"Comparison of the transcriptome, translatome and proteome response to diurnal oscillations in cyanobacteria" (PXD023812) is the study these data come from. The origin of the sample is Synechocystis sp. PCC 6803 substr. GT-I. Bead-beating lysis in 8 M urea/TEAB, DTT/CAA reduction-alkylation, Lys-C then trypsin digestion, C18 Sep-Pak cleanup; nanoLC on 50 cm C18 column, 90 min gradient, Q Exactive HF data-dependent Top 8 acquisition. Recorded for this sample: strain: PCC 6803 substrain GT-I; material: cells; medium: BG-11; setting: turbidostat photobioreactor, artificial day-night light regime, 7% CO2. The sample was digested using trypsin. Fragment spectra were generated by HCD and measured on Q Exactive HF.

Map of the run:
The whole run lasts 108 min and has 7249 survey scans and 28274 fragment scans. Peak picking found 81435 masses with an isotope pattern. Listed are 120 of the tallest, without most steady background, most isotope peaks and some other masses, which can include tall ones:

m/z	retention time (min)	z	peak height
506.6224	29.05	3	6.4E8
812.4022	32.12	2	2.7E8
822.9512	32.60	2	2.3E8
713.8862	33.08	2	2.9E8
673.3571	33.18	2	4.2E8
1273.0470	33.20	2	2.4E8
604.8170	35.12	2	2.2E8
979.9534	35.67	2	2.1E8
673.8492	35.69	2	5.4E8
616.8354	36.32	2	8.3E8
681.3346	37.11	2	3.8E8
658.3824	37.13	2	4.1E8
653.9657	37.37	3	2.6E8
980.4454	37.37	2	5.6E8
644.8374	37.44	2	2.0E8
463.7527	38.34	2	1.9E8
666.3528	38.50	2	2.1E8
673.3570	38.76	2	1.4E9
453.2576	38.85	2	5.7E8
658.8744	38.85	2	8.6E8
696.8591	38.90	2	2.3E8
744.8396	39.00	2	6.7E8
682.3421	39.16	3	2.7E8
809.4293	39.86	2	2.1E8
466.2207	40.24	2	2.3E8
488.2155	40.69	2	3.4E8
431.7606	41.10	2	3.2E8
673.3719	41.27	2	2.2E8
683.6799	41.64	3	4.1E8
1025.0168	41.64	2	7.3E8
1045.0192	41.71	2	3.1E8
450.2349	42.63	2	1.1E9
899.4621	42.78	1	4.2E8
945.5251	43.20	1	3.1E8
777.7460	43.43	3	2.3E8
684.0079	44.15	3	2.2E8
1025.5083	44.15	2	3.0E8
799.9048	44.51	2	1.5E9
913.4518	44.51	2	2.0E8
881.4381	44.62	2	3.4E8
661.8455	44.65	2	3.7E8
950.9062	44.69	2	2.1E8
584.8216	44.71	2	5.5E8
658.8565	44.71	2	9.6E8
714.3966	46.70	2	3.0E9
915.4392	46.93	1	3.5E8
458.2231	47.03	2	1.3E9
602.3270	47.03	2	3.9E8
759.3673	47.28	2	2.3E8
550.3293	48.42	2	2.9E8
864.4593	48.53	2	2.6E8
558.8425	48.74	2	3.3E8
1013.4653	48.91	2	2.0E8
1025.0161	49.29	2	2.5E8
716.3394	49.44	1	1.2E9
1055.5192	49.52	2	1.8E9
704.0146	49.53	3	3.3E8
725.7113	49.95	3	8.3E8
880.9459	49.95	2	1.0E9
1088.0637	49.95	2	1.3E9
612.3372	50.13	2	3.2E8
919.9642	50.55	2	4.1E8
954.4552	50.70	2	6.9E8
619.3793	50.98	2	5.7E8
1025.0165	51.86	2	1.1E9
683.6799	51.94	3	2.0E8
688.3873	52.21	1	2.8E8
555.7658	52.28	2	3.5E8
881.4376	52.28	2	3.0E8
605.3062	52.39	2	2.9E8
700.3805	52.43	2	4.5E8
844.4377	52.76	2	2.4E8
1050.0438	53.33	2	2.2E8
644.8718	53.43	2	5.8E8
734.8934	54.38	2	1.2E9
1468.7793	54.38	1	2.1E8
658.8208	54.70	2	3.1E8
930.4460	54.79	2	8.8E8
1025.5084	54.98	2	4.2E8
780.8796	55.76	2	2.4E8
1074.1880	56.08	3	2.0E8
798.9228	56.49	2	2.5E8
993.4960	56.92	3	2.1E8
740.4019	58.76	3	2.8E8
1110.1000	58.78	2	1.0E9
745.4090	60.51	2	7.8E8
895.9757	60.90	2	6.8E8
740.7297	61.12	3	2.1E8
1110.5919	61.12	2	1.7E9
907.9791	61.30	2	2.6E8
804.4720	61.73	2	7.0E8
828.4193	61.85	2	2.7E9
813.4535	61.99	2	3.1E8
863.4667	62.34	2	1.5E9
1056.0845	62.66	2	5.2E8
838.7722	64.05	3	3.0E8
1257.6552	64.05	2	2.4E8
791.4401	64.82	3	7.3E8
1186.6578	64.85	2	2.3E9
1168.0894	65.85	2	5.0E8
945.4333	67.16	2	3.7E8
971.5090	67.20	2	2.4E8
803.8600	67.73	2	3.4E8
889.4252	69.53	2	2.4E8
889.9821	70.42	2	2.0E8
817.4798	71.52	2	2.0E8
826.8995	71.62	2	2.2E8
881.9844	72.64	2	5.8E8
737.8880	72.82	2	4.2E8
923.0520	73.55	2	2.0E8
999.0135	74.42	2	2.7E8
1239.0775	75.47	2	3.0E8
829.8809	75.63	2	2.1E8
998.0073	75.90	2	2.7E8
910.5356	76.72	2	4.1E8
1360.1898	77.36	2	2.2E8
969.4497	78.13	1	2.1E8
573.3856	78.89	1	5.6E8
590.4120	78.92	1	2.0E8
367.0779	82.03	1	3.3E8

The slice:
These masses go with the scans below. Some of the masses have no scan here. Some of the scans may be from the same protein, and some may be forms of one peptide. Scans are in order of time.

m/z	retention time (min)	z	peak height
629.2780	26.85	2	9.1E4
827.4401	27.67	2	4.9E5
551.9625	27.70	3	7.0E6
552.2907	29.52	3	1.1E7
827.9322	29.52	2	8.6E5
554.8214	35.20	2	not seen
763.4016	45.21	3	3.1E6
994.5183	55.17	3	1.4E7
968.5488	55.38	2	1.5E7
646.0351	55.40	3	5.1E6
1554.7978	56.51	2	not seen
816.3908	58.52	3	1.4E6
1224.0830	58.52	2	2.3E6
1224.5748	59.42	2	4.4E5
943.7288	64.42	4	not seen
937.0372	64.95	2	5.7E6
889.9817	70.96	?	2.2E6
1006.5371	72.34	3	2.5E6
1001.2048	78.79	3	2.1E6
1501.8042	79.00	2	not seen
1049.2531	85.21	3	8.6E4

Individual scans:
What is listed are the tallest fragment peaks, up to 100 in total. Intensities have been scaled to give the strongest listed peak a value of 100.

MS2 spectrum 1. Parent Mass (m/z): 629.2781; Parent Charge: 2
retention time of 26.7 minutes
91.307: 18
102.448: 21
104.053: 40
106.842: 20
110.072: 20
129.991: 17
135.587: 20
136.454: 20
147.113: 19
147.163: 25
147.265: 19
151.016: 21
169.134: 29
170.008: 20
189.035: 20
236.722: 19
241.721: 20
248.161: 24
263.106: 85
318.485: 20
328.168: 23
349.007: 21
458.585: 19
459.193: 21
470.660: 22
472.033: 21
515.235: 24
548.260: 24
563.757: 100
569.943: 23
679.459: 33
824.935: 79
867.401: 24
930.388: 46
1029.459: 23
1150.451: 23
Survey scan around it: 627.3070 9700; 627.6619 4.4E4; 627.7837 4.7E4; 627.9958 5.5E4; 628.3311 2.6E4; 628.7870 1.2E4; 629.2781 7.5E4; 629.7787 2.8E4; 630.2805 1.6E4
Best match: MPVM[Oxidation]DGYEATK
Confidence: confident, 99%
Also possible: -
Identified fragments: 104.05: imm(M); 147.11: y1; 248.16: y2; 328.17: b3; 459.19: internal-PVM[Oxidation]D; 515.24: y9(2+); 563.76: y10(2+); 930.39: y8; 1029.46: y9

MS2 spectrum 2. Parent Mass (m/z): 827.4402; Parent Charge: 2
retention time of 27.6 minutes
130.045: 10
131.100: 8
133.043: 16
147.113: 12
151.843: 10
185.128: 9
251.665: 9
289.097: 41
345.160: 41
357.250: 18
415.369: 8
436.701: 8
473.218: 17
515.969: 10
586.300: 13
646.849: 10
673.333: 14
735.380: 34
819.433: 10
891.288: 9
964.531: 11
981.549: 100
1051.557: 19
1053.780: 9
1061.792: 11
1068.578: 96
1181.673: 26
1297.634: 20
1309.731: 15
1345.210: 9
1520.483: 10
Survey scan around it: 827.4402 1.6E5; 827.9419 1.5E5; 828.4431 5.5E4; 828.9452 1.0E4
Best match: ALC[Carbamidomethyl]QLSPENRQPLK
Confidence: confident, 99%
Also possible: -
Identified fragments: 133.04: imm(C(cam)); 147.11: y1; 185.13: b2; 289.10: internal-C[Carbamidomethyl]Q; 345.16: b3; 357.25: y3; 473.22: b4; 586.30: b5; 646.85: y11-NH3(2+); 673.33: b6; 735.38: y12(2+); 964.53: y8-NH3; 981.55: y8; 1051.56: y9-NH3; 1068.58: y9; 1181.67: y10; 1297.63: b11; 1309.73: y11

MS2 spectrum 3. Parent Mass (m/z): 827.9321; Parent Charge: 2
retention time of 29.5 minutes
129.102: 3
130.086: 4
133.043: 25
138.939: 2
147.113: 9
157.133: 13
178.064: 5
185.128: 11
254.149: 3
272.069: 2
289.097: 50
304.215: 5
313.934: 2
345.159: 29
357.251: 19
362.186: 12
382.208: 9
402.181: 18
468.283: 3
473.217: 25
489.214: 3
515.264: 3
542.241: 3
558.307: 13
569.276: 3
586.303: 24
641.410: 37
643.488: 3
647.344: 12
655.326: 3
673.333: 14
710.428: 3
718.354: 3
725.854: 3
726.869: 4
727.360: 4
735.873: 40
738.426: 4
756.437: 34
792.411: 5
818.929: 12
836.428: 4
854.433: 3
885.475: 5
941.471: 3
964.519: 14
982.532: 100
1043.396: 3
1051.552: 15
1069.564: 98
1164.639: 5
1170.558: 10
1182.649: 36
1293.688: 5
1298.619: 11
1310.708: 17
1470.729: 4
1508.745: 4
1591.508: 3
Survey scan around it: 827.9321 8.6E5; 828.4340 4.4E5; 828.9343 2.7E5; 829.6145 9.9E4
Compared with scan 2, this peptide measures about 0.98 Da heavier. The peaks in common include scan 2's b2, b3, b4, b5, b6, y1 and y3. Moved by the same mass: that scan's b11 to 1298.62, y8 to 982.53, y9 to 1069.56, y10 to 1182.65, y11 to 1310.71.
Best match: ALC[Carbamidomethyl]QLSPEN[Deamidated]RQPLK
Confidence: confident, 99%
Also possible: -
Identified fragments: 129.10: y1-H2O; 130.09: y1-NH3; 133.04: imm(C(cam)); 147.11: y1; 157.13: a2; 185.13: b2; 289.10: internal-C[Carbamidomethyl]Q; 345.16: b3; 357.25: y3; 402.18: internal-LC[Carbamidomethyl]Q; 468.28: y4-NH3; 473.22: b4; 489.21: internal-C[Carbamidomethyl]QLS; 515.26: internal-LC[Carbamidomethyl]QL; 558.31: a5; 569.28: b5-NH3; 586.30: b5; 641.41: y5; 647.34: y11-NH3(2+); 655.33: b6-H2O; 673.33: b6; 726.87: y12-H2O(2+); 727.36: y12-NH3(2+); 735.87: y12(2+); 756.44: y6; 792.41: y13(2+); 818.93: prec-H2O(2+); 885.48: y7; 964.52: y8-H2O; 982.53: y8; 1051.55: y9-H2O; 1069.56: y9; 1164.64: y10-H2O; 1170.56: b10; 1182.65: y10; 1293.69: y11-NH3; 1298.62: b11; 1310.71: y11; 1470.73: y12; 1508.75: b13

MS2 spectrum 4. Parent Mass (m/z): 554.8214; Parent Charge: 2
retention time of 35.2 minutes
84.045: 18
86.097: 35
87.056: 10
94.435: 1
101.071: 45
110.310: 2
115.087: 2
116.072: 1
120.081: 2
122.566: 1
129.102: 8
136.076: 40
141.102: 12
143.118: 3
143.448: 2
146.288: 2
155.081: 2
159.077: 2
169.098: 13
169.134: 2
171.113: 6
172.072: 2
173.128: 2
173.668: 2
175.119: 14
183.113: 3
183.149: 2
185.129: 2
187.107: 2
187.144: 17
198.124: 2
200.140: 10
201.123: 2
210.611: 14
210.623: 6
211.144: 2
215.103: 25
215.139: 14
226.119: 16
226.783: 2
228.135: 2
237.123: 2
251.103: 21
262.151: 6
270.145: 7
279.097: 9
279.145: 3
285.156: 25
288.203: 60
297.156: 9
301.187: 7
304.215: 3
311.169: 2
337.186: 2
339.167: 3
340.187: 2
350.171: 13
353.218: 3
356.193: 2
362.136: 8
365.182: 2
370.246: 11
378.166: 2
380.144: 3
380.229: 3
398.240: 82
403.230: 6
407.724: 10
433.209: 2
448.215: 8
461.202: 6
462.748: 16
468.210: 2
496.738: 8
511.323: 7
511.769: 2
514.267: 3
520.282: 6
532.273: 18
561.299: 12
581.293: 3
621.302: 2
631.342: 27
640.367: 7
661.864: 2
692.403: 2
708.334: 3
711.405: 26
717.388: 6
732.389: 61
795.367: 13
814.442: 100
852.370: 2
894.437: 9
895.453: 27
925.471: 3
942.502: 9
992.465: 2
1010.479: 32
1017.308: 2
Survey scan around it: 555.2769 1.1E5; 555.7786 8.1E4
Best match: LGNIAEIPPGK
Confidence: confident, 99%
Also possible: -
Identified fragments: 84.05: imm(E-H2O); 86.10: imm(L/I); 87.06: imm(N); 129.10: y1-H2O; 143.12: a2; 171.11: b2; 187.11: y2-NH3; 285.16: b3; 301.19: y3; 370.25: a4; 380.23: b4-H2O; 398.24: b4; 511.32: y5; 581.29: b6-NH3; 640.37: y6; 711.41: b7

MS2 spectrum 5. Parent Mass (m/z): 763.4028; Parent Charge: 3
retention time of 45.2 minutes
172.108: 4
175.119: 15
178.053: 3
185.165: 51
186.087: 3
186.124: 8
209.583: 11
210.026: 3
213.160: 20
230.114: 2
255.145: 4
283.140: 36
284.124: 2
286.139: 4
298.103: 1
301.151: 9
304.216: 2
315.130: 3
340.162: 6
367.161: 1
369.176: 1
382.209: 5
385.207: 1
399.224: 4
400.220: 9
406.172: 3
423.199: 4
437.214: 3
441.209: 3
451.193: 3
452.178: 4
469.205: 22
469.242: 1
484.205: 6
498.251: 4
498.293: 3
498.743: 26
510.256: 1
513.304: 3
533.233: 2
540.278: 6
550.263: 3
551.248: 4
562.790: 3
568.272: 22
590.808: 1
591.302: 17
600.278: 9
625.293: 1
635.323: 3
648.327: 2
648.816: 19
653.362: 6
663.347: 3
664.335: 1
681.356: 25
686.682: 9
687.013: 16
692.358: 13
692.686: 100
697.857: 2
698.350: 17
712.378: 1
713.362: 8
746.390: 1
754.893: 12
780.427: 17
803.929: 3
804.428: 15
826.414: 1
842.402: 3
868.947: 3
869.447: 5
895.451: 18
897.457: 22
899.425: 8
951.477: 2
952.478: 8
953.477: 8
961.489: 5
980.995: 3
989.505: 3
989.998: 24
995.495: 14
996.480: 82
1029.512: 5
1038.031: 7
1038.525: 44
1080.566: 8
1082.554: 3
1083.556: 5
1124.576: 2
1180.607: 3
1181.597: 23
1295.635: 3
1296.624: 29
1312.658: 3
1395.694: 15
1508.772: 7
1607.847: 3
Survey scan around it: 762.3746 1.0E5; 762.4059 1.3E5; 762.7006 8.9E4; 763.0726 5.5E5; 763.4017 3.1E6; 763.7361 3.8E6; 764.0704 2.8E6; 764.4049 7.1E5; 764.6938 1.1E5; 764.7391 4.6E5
Best match: LVPGQGEVIVN[Deamidated]GKPGEIYFN[Deamidated]R
Confidence: confident, 99%
Also possible: -
Identified fragments: 175.12: y1; 185.17: a2; 186.09: internal-GQ; 186.12: internal-GK; 213.16: b2; 283.14: internal-PGQ; 284.12: internal-PGE; 286.14: internal-GEV; 301.15: internal-N[Deamidated]GK; 315.13: internal-QGE; 340.16: internal-PGQG; 382.21: internal-VPGQ; 385.21: internal-IVN[Deamidated]G; 399.22: internal-GEVI; 400.22: internal-VN[Deamidated]GK; 437.21: y3; 441.21: y7-H2O(2+); 469.21: internal-PGQGE; 498.74: y8(2+); 562.79: y9(2+); 568.27: internal-PGQGEV; 591.30: y10(2+); 600.28: y4; 648.82: y11(2+); 653.36: a7; 663.35: b7-H2O; 664.34: b7-NH3; 681.36: b7; 692.69: y19(3+); 698.35: y12(2+); 713.36: y5; 754.89: y13(2+); 780.43: b8; 804.43: y14(2+); 842.40: y6; 868.95: y15(2+); 869.45: y15(2+) isotope; 897.46: y16(2+); 899.43: y7; 952.48: y17-H2O(2+); 961.49: y17(2+); 981.00: y18-H2O(2+); 990.00: y18(2+); 996.48: y8; 1029.51: y19-H2O(2+); 1038.53: y19(2+); 1124.58: y9; 1181.60: y10; 1296.62: y11; 1395.69: y12; 1508.77: y13; 1607.85: y14

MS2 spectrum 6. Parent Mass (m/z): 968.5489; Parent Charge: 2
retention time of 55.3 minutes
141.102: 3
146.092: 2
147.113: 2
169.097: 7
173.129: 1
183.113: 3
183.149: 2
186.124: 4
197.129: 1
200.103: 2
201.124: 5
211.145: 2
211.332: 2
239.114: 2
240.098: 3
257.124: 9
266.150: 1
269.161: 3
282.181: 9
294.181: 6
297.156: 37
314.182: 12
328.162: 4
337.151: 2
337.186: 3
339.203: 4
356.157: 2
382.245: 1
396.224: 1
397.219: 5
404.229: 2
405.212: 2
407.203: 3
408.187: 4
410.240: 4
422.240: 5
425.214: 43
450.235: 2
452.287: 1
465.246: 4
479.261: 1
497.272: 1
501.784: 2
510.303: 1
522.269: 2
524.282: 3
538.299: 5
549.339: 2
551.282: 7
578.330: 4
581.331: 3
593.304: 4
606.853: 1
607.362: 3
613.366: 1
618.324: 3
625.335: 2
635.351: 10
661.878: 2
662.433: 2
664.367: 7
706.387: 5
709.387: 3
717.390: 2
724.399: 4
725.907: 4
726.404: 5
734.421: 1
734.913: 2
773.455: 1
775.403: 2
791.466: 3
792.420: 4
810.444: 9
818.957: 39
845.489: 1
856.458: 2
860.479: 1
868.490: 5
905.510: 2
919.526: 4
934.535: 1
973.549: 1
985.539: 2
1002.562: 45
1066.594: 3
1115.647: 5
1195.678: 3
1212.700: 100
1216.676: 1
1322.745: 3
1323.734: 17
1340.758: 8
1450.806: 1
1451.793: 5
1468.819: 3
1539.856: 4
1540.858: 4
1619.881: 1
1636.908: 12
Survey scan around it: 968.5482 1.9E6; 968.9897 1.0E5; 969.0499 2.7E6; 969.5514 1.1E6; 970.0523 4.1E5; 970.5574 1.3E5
Best match: ISVPAQQPLPLQLEQFK
Confidence: confident, 99%
Also possible: -
Identified fragments: 141.10: internal-PA-CO; 147.11: y1; 169.10: internal-PA; 173.13: a2; 183.11: b2-H2O; 183.15: internal-PL-CO; 197.13: internal-VP; 200.10: internal-AQ; 201.12: b2; 211.15: internal-PL; 257.12: internal-QQ; 282.18: b3-H2O; 294.18: y2; 297.16: internal-PAQ; 328.16: internal-AQQ; 339.20: internal-QPL; 396.22: internal-VPAQ; 404.23: y3-H2O; 405.21: y3-NH3; 422.24: y3; 425.21: internal-PAQQ; 452.29: internal-LPLQ; 501.78: y8(2+); 522.27: internal-PAQQP; 549.34: internal-PLPLQ; 551.28: y4; 578.33: b6-H2O; 581.33: internal-PLQLE; 606.85: y10(2+); 635.35: internal-PAQQPL; 661.88: y11-H2O(2+); 664.37: y5; 706.39: b7-H2O; 709.39: internal-PLQLEQ; 724.40: b7; 725.91: y12-H2O(2+); 726.40: y12-NH3(2+); 734.91: y12(2+); 775.40: y6-NH3; 792.42: y6; 810.44: y14-NH3(2+); 818.96: y14(2+); 868.49: y15(2+); 905.51: y7; 934.54: b9; 985.54: y8-NH3; 1002.56: y8; 1115.65: y9; 1195.68: y10-NH3; 1212.70: y10; 1322.75: y11-H2O; 1323.73: y11-NH3; 1340.76: y11; 1450.81: y12-H2O; 1451.79: y12-NH3; 1468.82: y12; 1539.86: y13; 1540.86: y13 isotope; 1619.88: y14-NH3; 1636.91: y14

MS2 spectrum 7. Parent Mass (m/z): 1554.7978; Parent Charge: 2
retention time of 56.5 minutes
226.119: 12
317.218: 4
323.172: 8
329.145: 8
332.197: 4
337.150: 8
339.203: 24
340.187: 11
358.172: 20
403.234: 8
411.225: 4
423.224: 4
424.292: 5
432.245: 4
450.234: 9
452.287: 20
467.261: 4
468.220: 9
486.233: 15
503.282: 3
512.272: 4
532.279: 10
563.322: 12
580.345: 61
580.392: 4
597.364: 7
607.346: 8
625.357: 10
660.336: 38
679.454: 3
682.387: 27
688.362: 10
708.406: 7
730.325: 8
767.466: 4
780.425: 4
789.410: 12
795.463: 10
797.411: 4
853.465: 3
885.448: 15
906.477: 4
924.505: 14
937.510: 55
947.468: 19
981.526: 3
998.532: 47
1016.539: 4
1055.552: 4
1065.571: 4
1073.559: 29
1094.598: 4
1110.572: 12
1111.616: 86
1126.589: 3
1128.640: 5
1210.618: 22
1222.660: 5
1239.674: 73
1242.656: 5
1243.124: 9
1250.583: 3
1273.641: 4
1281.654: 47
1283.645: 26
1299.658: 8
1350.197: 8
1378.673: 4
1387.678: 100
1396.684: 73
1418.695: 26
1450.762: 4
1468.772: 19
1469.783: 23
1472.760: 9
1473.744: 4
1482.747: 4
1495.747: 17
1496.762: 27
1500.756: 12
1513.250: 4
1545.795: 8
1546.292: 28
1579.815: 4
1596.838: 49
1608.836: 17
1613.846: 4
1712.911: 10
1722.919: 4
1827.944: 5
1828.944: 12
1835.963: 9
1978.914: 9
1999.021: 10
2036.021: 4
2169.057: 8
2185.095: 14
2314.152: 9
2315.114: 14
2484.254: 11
Best match: APLETLGLEGEYNILVN[Deamidated]AHGGGLTGQADAVK
Confidence: confident, 99%
Also possible: -
Identified fragments: 317.22: y3; 340.19: internal-PLE; 358.17: internal-TGQA; 411.23: b4; 432.25: y4; 503.28: y5; 512.27: b5; 597.36: a6; 607.35: b6-H2O; 625.36: b6; 688.36: y7; 767.47: a8; 789.41: y8; 795.46: b8; 924.51: b9; 981.53: b10; 998.53: y11-H2O; 1016.54: y11; 1055.55: y12-H2O; 1073.56: y12; 1110.57: b11; 1210.62: y13; 1273.64: b12; 1281.65: y14; 1378.67: y15-H2O; 1387.68: b13; 1396.68: y15; 1472.76: a14; 1482.75: b14-H2O; 1495.75: y16; 1496.76: y16 isotope; 1500.76: b14; 1545.80: prec-H2O(2+); 1546.29: prec-NH3(2+); 1608.84: y17; 1613.85: b15; 1712.91: b16; 1827.94: b17; 1835.96: y19; 1999.02: y20; 2036.02: b19; 2185.10: y22; 2314.15: y23; 2484.25: y25

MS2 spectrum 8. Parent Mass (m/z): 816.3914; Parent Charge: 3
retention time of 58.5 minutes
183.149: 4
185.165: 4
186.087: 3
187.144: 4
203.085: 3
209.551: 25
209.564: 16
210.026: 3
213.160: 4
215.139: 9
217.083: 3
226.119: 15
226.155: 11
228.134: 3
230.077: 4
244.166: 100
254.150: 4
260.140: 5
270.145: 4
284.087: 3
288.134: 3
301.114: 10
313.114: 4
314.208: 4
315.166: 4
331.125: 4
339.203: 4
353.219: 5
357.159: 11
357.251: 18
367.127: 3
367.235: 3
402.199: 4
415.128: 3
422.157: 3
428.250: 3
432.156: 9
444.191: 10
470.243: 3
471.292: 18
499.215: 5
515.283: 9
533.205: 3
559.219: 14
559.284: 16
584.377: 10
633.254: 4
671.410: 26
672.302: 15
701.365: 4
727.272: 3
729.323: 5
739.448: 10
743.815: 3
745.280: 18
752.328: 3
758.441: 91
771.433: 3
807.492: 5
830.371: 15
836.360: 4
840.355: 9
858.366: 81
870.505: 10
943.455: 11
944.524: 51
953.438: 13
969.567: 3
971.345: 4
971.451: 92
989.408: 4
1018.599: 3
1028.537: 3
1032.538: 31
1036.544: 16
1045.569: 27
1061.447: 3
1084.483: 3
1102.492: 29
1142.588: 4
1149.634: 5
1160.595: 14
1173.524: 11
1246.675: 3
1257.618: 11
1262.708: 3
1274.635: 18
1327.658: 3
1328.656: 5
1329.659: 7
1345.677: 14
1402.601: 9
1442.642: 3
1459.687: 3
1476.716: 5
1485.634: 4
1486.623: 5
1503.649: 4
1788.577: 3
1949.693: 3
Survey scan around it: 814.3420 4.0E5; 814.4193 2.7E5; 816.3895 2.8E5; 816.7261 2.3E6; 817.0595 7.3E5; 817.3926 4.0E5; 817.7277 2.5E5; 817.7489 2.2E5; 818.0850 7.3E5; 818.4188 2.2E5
Best match: LPQMSDGEIMANDTWSSLNLPK
Confidence: confident, 98%
Also possible: -
Identified fragments: 183.15: a2; 186.09: internal-AN; 203.09: internal-MA; 217.08: internal-DT; 226.12: internal-PQ; 226.16: y2-H2O; 228.13: internal-LN; 230.08: internal-ND; 244.17: y2; 260.14: internal-TW-CO; 288.13: internal-TW; 301.11: internal-AND; 313.11: internal-NDT-H2O; 315.17: internal-SLN; 331.13: internal-NDT; 339.20: b3; 357.16: internal-PQM; 357.25: y3; 402.20: internal-SSLN; 428.25: internal-SLNL; 432.16: internal-MAND; 444.19: internal-PQMS; 470.24: b4; 471.29: y4; 559.22: internal-PQMSD; 584.38: y5; 671.41: y6; 672.30: b6; 729.32: b7; 758.44: y7; 830.37: a8; 840.36: b8-H2O; 858.37: b8; 943.46: a9; 944.52: y8; 953.44: b9-H2O; 971.45: b9; 1028.54: y9-NH3; 1045.57: y9; 1084.48: b10-H2O; 1102.49: b10; 1142.59: y10-H2O; 1160.60: y10; 1173.52: b11; 1257.62: y11-NH3; 1274.64: y11; 1327.66: y12-H2O; 1328.66: y12-NH3; 1329.66: y12-NH3 isotope; 1345.68: y12; 1402.60: b13; 1459.69: y13-NH3; 1476.72: y13; 1485.63: b14-H2O; 1486.62: b14-NH3; 1503.65: b14

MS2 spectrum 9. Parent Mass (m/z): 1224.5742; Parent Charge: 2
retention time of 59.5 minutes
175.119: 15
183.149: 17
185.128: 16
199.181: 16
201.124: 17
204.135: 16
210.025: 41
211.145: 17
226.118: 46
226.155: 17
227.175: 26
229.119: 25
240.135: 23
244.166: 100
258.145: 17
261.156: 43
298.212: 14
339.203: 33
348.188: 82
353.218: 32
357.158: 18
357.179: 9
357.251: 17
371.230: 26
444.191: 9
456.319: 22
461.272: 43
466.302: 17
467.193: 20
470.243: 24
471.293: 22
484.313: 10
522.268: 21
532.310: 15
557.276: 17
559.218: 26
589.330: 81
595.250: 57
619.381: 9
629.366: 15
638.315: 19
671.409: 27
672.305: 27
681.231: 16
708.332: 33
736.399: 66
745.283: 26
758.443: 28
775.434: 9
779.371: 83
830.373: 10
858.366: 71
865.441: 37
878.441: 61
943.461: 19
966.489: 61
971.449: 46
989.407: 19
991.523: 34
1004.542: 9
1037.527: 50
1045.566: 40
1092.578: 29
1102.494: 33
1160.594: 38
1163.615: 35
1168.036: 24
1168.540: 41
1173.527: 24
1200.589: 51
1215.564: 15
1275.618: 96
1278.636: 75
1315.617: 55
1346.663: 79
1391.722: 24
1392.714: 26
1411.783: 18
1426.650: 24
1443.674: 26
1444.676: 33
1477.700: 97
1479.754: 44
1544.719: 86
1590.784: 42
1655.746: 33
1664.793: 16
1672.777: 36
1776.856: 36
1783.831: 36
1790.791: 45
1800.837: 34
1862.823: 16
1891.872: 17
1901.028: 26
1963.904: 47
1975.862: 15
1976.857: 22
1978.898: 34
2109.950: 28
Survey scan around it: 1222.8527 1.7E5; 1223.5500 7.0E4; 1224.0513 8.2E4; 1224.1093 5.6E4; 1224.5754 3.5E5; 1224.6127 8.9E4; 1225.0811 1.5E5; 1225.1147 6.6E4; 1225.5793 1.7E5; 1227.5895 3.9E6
Against scan 8, the neutral mass is about 0.98 Da heavier. Recurring here: scan 8's b11, y2, y3, y4, y6, y7, y9 and y10. Moved by the same mass: scan 8's y11 to 1275.62, y12 to 1346.66, y13 to 1477.70.
Best match: LPQMSDGEIMAN[Deamidated]DTWSSLNLPK
Confidence: confident, 99%
Also possible: -
Identified fragments: 183.15: a2; 211.15: b2; 226.16: y2-H2O; 244.17: y2; 339.20: b3; 357.16: internal-PQM; 357.25: y3; 444.19: internal-PQMS; 470.24: b4; 471.29: y4; 557.28: b5; 559.22: internal-PQMSD; 638.32: y11(2+); 671.41: y6; 672.31: b6; 758.44: y7; 830.37: a8; 858.37: b8; 943.46: a9; 971.45: b9; 1045.57: y9; 1102.49: b10; 1160.59: y10; 1168.04: y21(2+); 1168.54: y21(2+) isotope; 1173.53: b11; 1215.56: prec-H2O(2+); 1275.62: y11; 1346.66: y12; 1477.70: y13; 1590.78: y14; 1776.86: y16; 1891.87: y17; 1978.90: y18; 2109.95: y19

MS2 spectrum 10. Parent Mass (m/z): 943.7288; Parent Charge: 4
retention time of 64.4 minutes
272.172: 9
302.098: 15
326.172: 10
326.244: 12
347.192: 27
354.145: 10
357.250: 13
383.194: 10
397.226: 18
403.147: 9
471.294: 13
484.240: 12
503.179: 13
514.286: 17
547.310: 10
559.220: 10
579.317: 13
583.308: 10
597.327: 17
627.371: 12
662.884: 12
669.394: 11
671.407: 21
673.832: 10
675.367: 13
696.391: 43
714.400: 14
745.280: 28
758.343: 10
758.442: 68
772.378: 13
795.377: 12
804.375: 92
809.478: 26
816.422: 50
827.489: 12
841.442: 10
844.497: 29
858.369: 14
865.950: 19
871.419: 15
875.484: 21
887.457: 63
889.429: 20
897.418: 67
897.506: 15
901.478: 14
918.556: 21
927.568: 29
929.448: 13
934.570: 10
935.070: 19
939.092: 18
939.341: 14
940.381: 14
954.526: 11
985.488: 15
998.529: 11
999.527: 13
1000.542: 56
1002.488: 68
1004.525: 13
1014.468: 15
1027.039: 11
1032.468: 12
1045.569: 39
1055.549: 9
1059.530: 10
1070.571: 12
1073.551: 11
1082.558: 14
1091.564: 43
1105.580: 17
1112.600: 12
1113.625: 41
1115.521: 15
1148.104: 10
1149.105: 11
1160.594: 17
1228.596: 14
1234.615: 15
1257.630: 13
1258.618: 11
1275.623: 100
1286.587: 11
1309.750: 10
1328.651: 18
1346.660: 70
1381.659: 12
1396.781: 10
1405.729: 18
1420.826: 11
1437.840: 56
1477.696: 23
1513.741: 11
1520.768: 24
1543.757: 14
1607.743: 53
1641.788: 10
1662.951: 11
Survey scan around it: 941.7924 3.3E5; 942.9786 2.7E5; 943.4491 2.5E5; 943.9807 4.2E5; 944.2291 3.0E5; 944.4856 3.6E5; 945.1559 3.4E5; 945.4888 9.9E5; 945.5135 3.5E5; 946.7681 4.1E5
Relative to scan 9, this peptide measures about 1323.75 Da heavier. Recurring here: scan 9's y4, y6, y7, y9, y10, y11, y12 and y13. Shifted by that mass: that scan's b3 to 1662.95 (b15 here).
Best match: VLLSQQGDLLTRLPQMSDGEIMAN[Deamidated]DTWSSLNLPK
Confidence: fairly confident, 90%
Also possible: -
Identified fragments: 302.10: internal-DGE; 326.24: b3; 357.25: y3; 403.15: internal-AN[Deamidated]DT; 471.29: y4; 514.29: y9-H2O(2+); 559.22: internal-PQMSD; 662.88: b12(2+); 669.39: b6; 671.41: y6; 673.83: y12(2+); 758.44: y7; 841.44: b8; 897.51: b16(2+); 954.53: b9; 998.53: b18(2+); 1027.04: b19(2+); 1045.57: y9; 1082.56: b20-H2O(2+); 1091.56: b20(2+); 1148.10: b21(2+); 1160.59: y10; 1275.62: y11; 1328.65: y12-H2O; 1346.66: y12; 1420.83: b13-NH3; 1437.84: b13; 1477.70: y13; 1543.76: y28-NH3(2+); 1662.95: b15

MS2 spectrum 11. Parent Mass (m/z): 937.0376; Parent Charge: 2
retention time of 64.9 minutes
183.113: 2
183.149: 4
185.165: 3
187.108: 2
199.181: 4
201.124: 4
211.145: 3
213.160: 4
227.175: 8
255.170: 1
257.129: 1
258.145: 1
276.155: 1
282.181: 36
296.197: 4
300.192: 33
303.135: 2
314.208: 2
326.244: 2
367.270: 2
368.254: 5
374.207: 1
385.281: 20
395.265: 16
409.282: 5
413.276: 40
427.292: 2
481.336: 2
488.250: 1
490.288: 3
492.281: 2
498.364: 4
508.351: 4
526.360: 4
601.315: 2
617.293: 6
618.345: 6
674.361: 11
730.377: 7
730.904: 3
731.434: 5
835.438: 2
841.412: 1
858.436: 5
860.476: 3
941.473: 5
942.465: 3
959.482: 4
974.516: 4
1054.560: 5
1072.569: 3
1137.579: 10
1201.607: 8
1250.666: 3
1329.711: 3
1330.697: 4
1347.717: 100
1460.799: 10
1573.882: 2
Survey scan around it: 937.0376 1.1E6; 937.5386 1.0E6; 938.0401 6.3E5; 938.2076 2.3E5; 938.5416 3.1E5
Best match: LSVIIPIYNEIQTIEK
Confidence: confident, 99%
Also possible: -
Identified fragments: 183.11: b2-H2O; 183.15: internal-IP-CO; 185.17: internal-VI-CO; 187.11: internal-SV; 199.18: internal-II-CO; 201.12: b2; 211.15: internal-IP; 213.16: internal-VI; 227.18: internal-II; 258.15: y2-H2O; 276.16: y2; 282.18: b3-H2O; 300.19: b3; 326.24: internal-VII; 374.21: internal-PIY; 385.28: a4; 395.27: b4-H2O; 413.28: b4; 488.25: internal-PIYN; 490.29: y4; 498.36: a5; 508.35: b5-H2O; 526.36: b5; 601.32: y5-NH3; 617.29: internal-PIYNE; 618.35: y5; 674.36: y11(2+); 730.38: internal-PIYNEI; 730.90: y12(2+); 731.43: y6; 860.48: y7; 974.52: y8; 1137.58: y9; 1250.67: y10; 1329.71: y11-H2O; 1330.70: y11-NH3; 1347.72: y11; 1460.80: y12; 1573.88: y13

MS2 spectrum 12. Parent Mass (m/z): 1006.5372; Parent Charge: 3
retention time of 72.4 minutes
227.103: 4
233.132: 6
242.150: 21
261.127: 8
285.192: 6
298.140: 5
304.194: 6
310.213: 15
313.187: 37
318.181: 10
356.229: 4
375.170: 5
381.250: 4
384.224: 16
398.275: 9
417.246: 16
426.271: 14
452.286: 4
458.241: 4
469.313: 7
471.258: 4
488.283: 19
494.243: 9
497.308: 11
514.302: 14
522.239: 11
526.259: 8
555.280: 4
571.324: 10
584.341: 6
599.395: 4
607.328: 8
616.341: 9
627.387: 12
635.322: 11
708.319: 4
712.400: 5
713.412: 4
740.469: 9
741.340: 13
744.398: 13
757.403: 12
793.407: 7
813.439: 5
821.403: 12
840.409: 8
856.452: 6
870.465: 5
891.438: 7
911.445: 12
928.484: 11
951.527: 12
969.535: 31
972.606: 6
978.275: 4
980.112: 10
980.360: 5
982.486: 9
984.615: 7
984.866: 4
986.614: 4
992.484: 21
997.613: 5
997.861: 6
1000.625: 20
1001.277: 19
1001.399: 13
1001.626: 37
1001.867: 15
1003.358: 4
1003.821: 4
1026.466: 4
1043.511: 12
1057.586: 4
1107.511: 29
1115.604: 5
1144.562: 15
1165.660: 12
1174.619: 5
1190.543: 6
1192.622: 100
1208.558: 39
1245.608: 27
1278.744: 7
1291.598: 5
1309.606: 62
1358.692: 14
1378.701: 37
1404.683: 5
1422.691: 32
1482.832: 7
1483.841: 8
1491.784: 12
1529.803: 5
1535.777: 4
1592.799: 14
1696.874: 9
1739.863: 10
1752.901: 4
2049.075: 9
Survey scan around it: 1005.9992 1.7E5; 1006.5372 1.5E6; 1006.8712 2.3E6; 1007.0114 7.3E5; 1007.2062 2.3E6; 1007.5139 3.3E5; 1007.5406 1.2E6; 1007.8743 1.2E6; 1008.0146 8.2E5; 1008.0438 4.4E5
Best match: GIAAIASQTGVPVIFGILTTDTM[Oxidation]QQALER
Confidence: confident, 99%
Also possible: -
Identified fragments: 242.15: b3; 285.19: a4; 310.21: internal-PVI; 313.19: b4; 318.18: internal-IFG; 398.28: a5; 417.25: y3; 426.27: b5; 469.31: a6; 471.26: y4-NH3; 488.28: y4; 497.31: b6; 514.30: internal-PVIFG; 584.34: b7; 616.34: y5; 627.39: internal-PVIFGI; 712.40: b8; 744.40: y6; 870.47: b10; 891.44: y7; 928.48: y8-CH4SO; 951.53: b11-H2O; 969.54: b11; 992.48: y8; 1043.51: y9-CH4SO; 1107.51: y9; 1144.56: y10-CH4SO; 1165.66: b13; 1190.54: y10-H2O; 1208.56: y10; 1245.61: y11-CH4SO; 1278.74: b14; 1291.60: y11-H2O; 1309.61: y11; 1358.69: y12-CH4SO; 1404.68: y12-H2O; 1422.69: y12; 1482.83: b16; 1483.84: b16 isotope; 1535.78: y13; 1592.80: y14; 1739.86: y15; 2049.08: y18
Probable second peptide in the scan: M[Oxidation]LGGFLWPLAAVGEYTSGK (2+), giving 261.13: b2; 375.17: b4; 522.24: b5; 555.28: y5; 635.32: b6; 741.34: y7; 821.40: b7; 840.41: y8; 911.45: y9; 982.49: y10; 1192.62: y12; 1378.70: y13; 1491.78: y14; 1752.90: y17

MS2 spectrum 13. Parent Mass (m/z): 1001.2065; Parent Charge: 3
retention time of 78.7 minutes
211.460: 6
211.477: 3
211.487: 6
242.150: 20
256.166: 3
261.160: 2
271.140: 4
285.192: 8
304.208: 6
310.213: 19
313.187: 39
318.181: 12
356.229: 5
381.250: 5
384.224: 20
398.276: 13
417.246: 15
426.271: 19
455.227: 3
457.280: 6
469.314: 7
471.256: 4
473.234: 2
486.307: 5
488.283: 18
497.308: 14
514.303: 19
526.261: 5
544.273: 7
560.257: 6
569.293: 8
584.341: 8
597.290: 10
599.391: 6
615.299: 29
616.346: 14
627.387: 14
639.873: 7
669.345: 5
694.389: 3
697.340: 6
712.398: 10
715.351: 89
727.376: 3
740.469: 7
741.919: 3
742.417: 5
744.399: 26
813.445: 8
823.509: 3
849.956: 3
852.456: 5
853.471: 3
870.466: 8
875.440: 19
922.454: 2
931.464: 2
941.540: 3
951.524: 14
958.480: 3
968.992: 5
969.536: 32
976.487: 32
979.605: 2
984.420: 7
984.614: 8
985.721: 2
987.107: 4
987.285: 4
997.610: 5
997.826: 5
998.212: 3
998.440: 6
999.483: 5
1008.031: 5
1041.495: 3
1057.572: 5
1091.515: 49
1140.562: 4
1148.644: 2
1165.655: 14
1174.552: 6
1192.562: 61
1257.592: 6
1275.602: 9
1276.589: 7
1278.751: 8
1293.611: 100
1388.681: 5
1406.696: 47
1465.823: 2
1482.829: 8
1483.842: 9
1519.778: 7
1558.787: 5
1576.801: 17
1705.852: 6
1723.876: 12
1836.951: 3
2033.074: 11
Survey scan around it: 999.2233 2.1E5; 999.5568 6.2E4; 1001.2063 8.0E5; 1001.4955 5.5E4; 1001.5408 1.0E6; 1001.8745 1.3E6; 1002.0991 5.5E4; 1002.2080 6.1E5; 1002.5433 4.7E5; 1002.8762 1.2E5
Against scan 12, this peptide measures about 15.99 Da lighter. Recurring here: that scan's b11, b13, b14, b16, y3, y4, y5 and y6. Moved by the same mass: that scan's y7 to 875.44, y8 to 976.49, y9 to 1091.52, y10 to 1192.56, y11 to 1293.61.
Best match: GIAAIASQTGVPVIFGILTTDTMQQALER
Confidence: confident, 99%
Also possible: -
Identified fragments: 242.15: b3; 256.17: internal-IAA; 261.16: internal-IF; 285.19: a4; 310.21: internal-PVI; 313.19: b4; 318.18: internal-IFG; 398.28: a5; 417.25: y3; 426.27: b5; 457.28: internal-PVIF; 469.31: a6; 471.26: y4-NH3; 488.28: y4; 497.31: b6; 514.30: internal-PVIFG; 584.34: b7; 616.35: y5; 627.39: internal-PVIFGI; 694.39: b8-H2O; 712.40: b8; 727.38: y6-NH3; 744.40: y6; 813.45: b9; 852.46: b10-H2O; 870.47: b10; 875.44: y7; 941.54: a11; 951.52: b11-H2O; 958.48: y8-H2O; 969.54: b11; 976.49: y8; 1008.03: y18-H2O(2+); 1057.57: y19-H2O(2+); 1091.52: y9; 1165.66: b13; 1174.55: y10-H2O; 1192.56: y10; 1275.60: y11-H2O; 1276.59: y11-NH3; 1278.75: b14; 1293.61: y11; 1388.68: y12-H2O; 1406.70: y12; 1482.83: b16; 1483.84: b16 isotope; 1519.78: y13; 1558.79: y14-H2O; 1576.80: y14; 1705.85: y15-H2O; 1723.88: y15; 1836.95: y16; 2033.07: y18

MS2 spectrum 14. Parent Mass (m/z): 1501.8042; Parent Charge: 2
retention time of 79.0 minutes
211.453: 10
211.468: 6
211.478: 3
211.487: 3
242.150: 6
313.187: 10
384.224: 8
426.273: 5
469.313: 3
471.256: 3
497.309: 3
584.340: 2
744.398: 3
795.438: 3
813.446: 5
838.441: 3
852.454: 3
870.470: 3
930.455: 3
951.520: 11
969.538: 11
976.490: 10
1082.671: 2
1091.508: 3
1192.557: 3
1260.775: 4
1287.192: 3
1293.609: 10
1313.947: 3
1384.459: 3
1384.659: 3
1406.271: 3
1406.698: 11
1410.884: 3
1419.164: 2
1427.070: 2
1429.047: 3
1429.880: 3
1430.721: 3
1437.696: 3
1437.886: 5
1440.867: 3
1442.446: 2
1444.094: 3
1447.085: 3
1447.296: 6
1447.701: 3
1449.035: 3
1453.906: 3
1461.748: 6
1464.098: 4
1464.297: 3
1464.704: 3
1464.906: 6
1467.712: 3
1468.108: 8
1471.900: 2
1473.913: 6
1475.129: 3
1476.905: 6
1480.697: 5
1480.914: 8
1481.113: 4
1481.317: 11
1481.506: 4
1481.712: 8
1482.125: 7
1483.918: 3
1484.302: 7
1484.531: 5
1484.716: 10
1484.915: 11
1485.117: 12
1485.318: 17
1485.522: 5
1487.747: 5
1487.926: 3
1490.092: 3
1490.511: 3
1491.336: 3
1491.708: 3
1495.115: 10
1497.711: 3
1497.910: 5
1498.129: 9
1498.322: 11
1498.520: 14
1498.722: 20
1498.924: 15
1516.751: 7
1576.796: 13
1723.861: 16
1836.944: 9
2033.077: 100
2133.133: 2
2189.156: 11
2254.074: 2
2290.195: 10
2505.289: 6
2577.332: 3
Best match: GIAAIASQTGVPVIFGILTTDTMQQALER picked at isotope +1
Confidence: confident, 99%
Also possible: -
Identified fragments: 242.15: b3; 313.19: b4; 426.27: b5; 469.31: a6; 471.26: y4-NH3; 497.31: b6; 584.34: b7; 744.40: y6; 795.44: b9-H2O; 813.45: b9; 852.45: b10-H2O; 870.47: b10; 951.52: b11-H2O; 969.54: b11; 976.49: y8; 1091.51: y9; 1192.56: y10; 1293.61: y11; 1406.70: y12; 1464.30: y28-NH3(2+); 1576.80: y14; 1723.86: y15; 1836.94: y16; 2033.08: y18; 2189.16: y20; 2290.20: y21; 2505.29: y23

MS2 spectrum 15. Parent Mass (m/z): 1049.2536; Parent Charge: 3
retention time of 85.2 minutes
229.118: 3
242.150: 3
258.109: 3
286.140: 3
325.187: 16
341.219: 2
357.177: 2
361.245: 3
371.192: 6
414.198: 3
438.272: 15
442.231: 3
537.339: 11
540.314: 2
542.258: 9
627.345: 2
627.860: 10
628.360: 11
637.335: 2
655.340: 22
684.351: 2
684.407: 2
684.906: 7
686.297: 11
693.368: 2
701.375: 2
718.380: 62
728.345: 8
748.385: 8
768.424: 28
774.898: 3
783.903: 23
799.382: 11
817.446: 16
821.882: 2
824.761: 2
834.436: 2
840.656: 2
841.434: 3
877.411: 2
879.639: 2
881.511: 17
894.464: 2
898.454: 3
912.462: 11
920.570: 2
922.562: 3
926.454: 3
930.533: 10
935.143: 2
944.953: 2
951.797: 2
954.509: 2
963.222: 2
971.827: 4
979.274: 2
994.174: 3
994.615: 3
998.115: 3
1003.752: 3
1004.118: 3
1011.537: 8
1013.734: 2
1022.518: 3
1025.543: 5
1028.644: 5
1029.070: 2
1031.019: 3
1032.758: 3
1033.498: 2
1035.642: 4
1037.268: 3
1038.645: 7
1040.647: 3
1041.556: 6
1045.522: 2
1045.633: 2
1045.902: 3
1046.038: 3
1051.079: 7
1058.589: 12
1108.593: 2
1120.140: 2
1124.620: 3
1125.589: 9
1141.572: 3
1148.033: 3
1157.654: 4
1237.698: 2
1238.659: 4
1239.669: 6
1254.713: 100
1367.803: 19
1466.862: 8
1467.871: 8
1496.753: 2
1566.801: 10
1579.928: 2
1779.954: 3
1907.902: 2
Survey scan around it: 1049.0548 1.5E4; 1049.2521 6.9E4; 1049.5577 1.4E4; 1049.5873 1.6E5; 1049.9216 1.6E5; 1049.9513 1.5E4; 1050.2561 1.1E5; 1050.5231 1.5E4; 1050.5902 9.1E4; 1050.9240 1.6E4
Best match: DIGAGQLILN[Deamidated]ELEQALVIPVQLVPMETLK
Confidence: fairly confident, 90%
Also possible: -
Identified fragments: 229.12: b2; 242.15: internal-QL; 258.11: internal-EQ; 286.14: b3; 325.19: internal-PVQ; 341.22: internal-VQL; 357.18: b4; 361.25: y3; 371.19: internal-LEQ; 414.20: b5; 438.27: internal-IPVQ; 442.23: internal-LEQA; 537.34: internal-PVQLV; 542.26: b6; 627.35: a7; 627.86: y11(2+); 628.36: y11(2+) isotope; 637.34: b7-H2O; 655.34: b7; 684.41: y12(2+); 718.38: y6; 768.42: b8; 817.45: y7; 881.51: b9; 930.53: y8; 1041.56: y9-NH3; 1058.59: y9; 1124.62: y20-NH3(2+); 1125.59: b11; 1157.65: y10; 1237.70: y11-NH3; 1238.66: b12; 1254.71: y11; 1367.80: y12; 1466.86: y13; 1467.87: y13 isotope; 1566.80: b15

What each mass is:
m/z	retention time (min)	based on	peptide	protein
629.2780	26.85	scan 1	MPVM[Oxidation]DGYEATK	Circadian input-output histidine kinase CikA (P72791)
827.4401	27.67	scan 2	ALC[Carbamidomethyl]QLSPENRQPLK	rpsI
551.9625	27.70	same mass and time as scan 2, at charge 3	ALC[Carbamidomethyl]QLSPENRQPLK	rpsI
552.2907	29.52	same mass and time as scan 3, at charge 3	ALC[Carbamidomethyl]QLSPEN[Deamidated]RQPLK	rpsI
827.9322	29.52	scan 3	ALC[Carbamidomethyl]QLSPEN[Deamidated]RQPLK	rpsI
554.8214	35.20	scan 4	LGNIAEIPPGK	Slr1273 protein (P74185)
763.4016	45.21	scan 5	LVPGQGEVIVN[Deamidated]GKPGEIYFN[Deamidated]R	rpsI
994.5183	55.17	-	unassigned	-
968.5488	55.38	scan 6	ISVPAQQPLPLQLEQFK	Slr1273 protein (P74185)
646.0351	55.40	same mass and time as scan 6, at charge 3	ISVPAQQPLPLQLEQFK	Slr1273 protein (P74185)
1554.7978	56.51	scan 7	APLETLGLEGEYNILVN[Deamidated]AHGGGLTGQADAVK	rpsI
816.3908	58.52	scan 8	LPQMSDGEIMANDTWSSLNLPK	Sll1033 protein (P72756)
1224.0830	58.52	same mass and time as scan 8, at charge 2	LPQMSDGEIMANDTWSSLNLPK	Sll1033 protein (P72756)
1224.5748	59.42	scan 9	LPQMSDGEIMAN[Deamidated]DTWSSLNLPK	Sll1033 protein (P72756)
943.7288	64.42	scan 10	VLLSQQGDLLTRLPQMSDGEIMAN[Deamidated]DTWSSLNLPK	Sll1033 protein (P72756)
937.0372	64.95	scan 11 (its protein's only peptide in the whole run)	LSVIIPIYNEIQTIEK	Sll1020 protein (P72930) (rests on one peptide)
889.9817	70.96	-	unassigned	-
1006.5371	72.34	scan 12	GIAAIASQTGVPVIFGILTTDTM[Oxidation]QQALER	ribH
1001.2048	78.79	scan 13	GIAAIASQTGVPVIFGILTTDTMQQALER	ribH
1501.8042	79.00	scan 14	GIAAIASQTGVPVIFGILTTDTMQQALER picked at isotope +1	ribH
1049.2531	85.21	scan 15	DIGAGQLILN[Deamidated]ELEQALVIPVQLVPMETLK	Sll1961 protein (P73804)

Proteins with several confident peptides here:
- Scans 2, 3, 5 and 7: 3 peptides of Small ribosomal subunit protein uS9 (rpsI, P73293). These scans cover residues 27-47, 57-87 and 93-106 of its 137 residues.
- Scans 4 and 6: 2 peptides of Slr1273 protein (slr1273, P74185). These scans cover residues 100-110 and 117-133 of its 146 residues.
- Scans 8, 9 and 10: 2 peptides of Sll1033 protein (sll1033, P72756). These scans cover residues 134-167 of its 668 residues.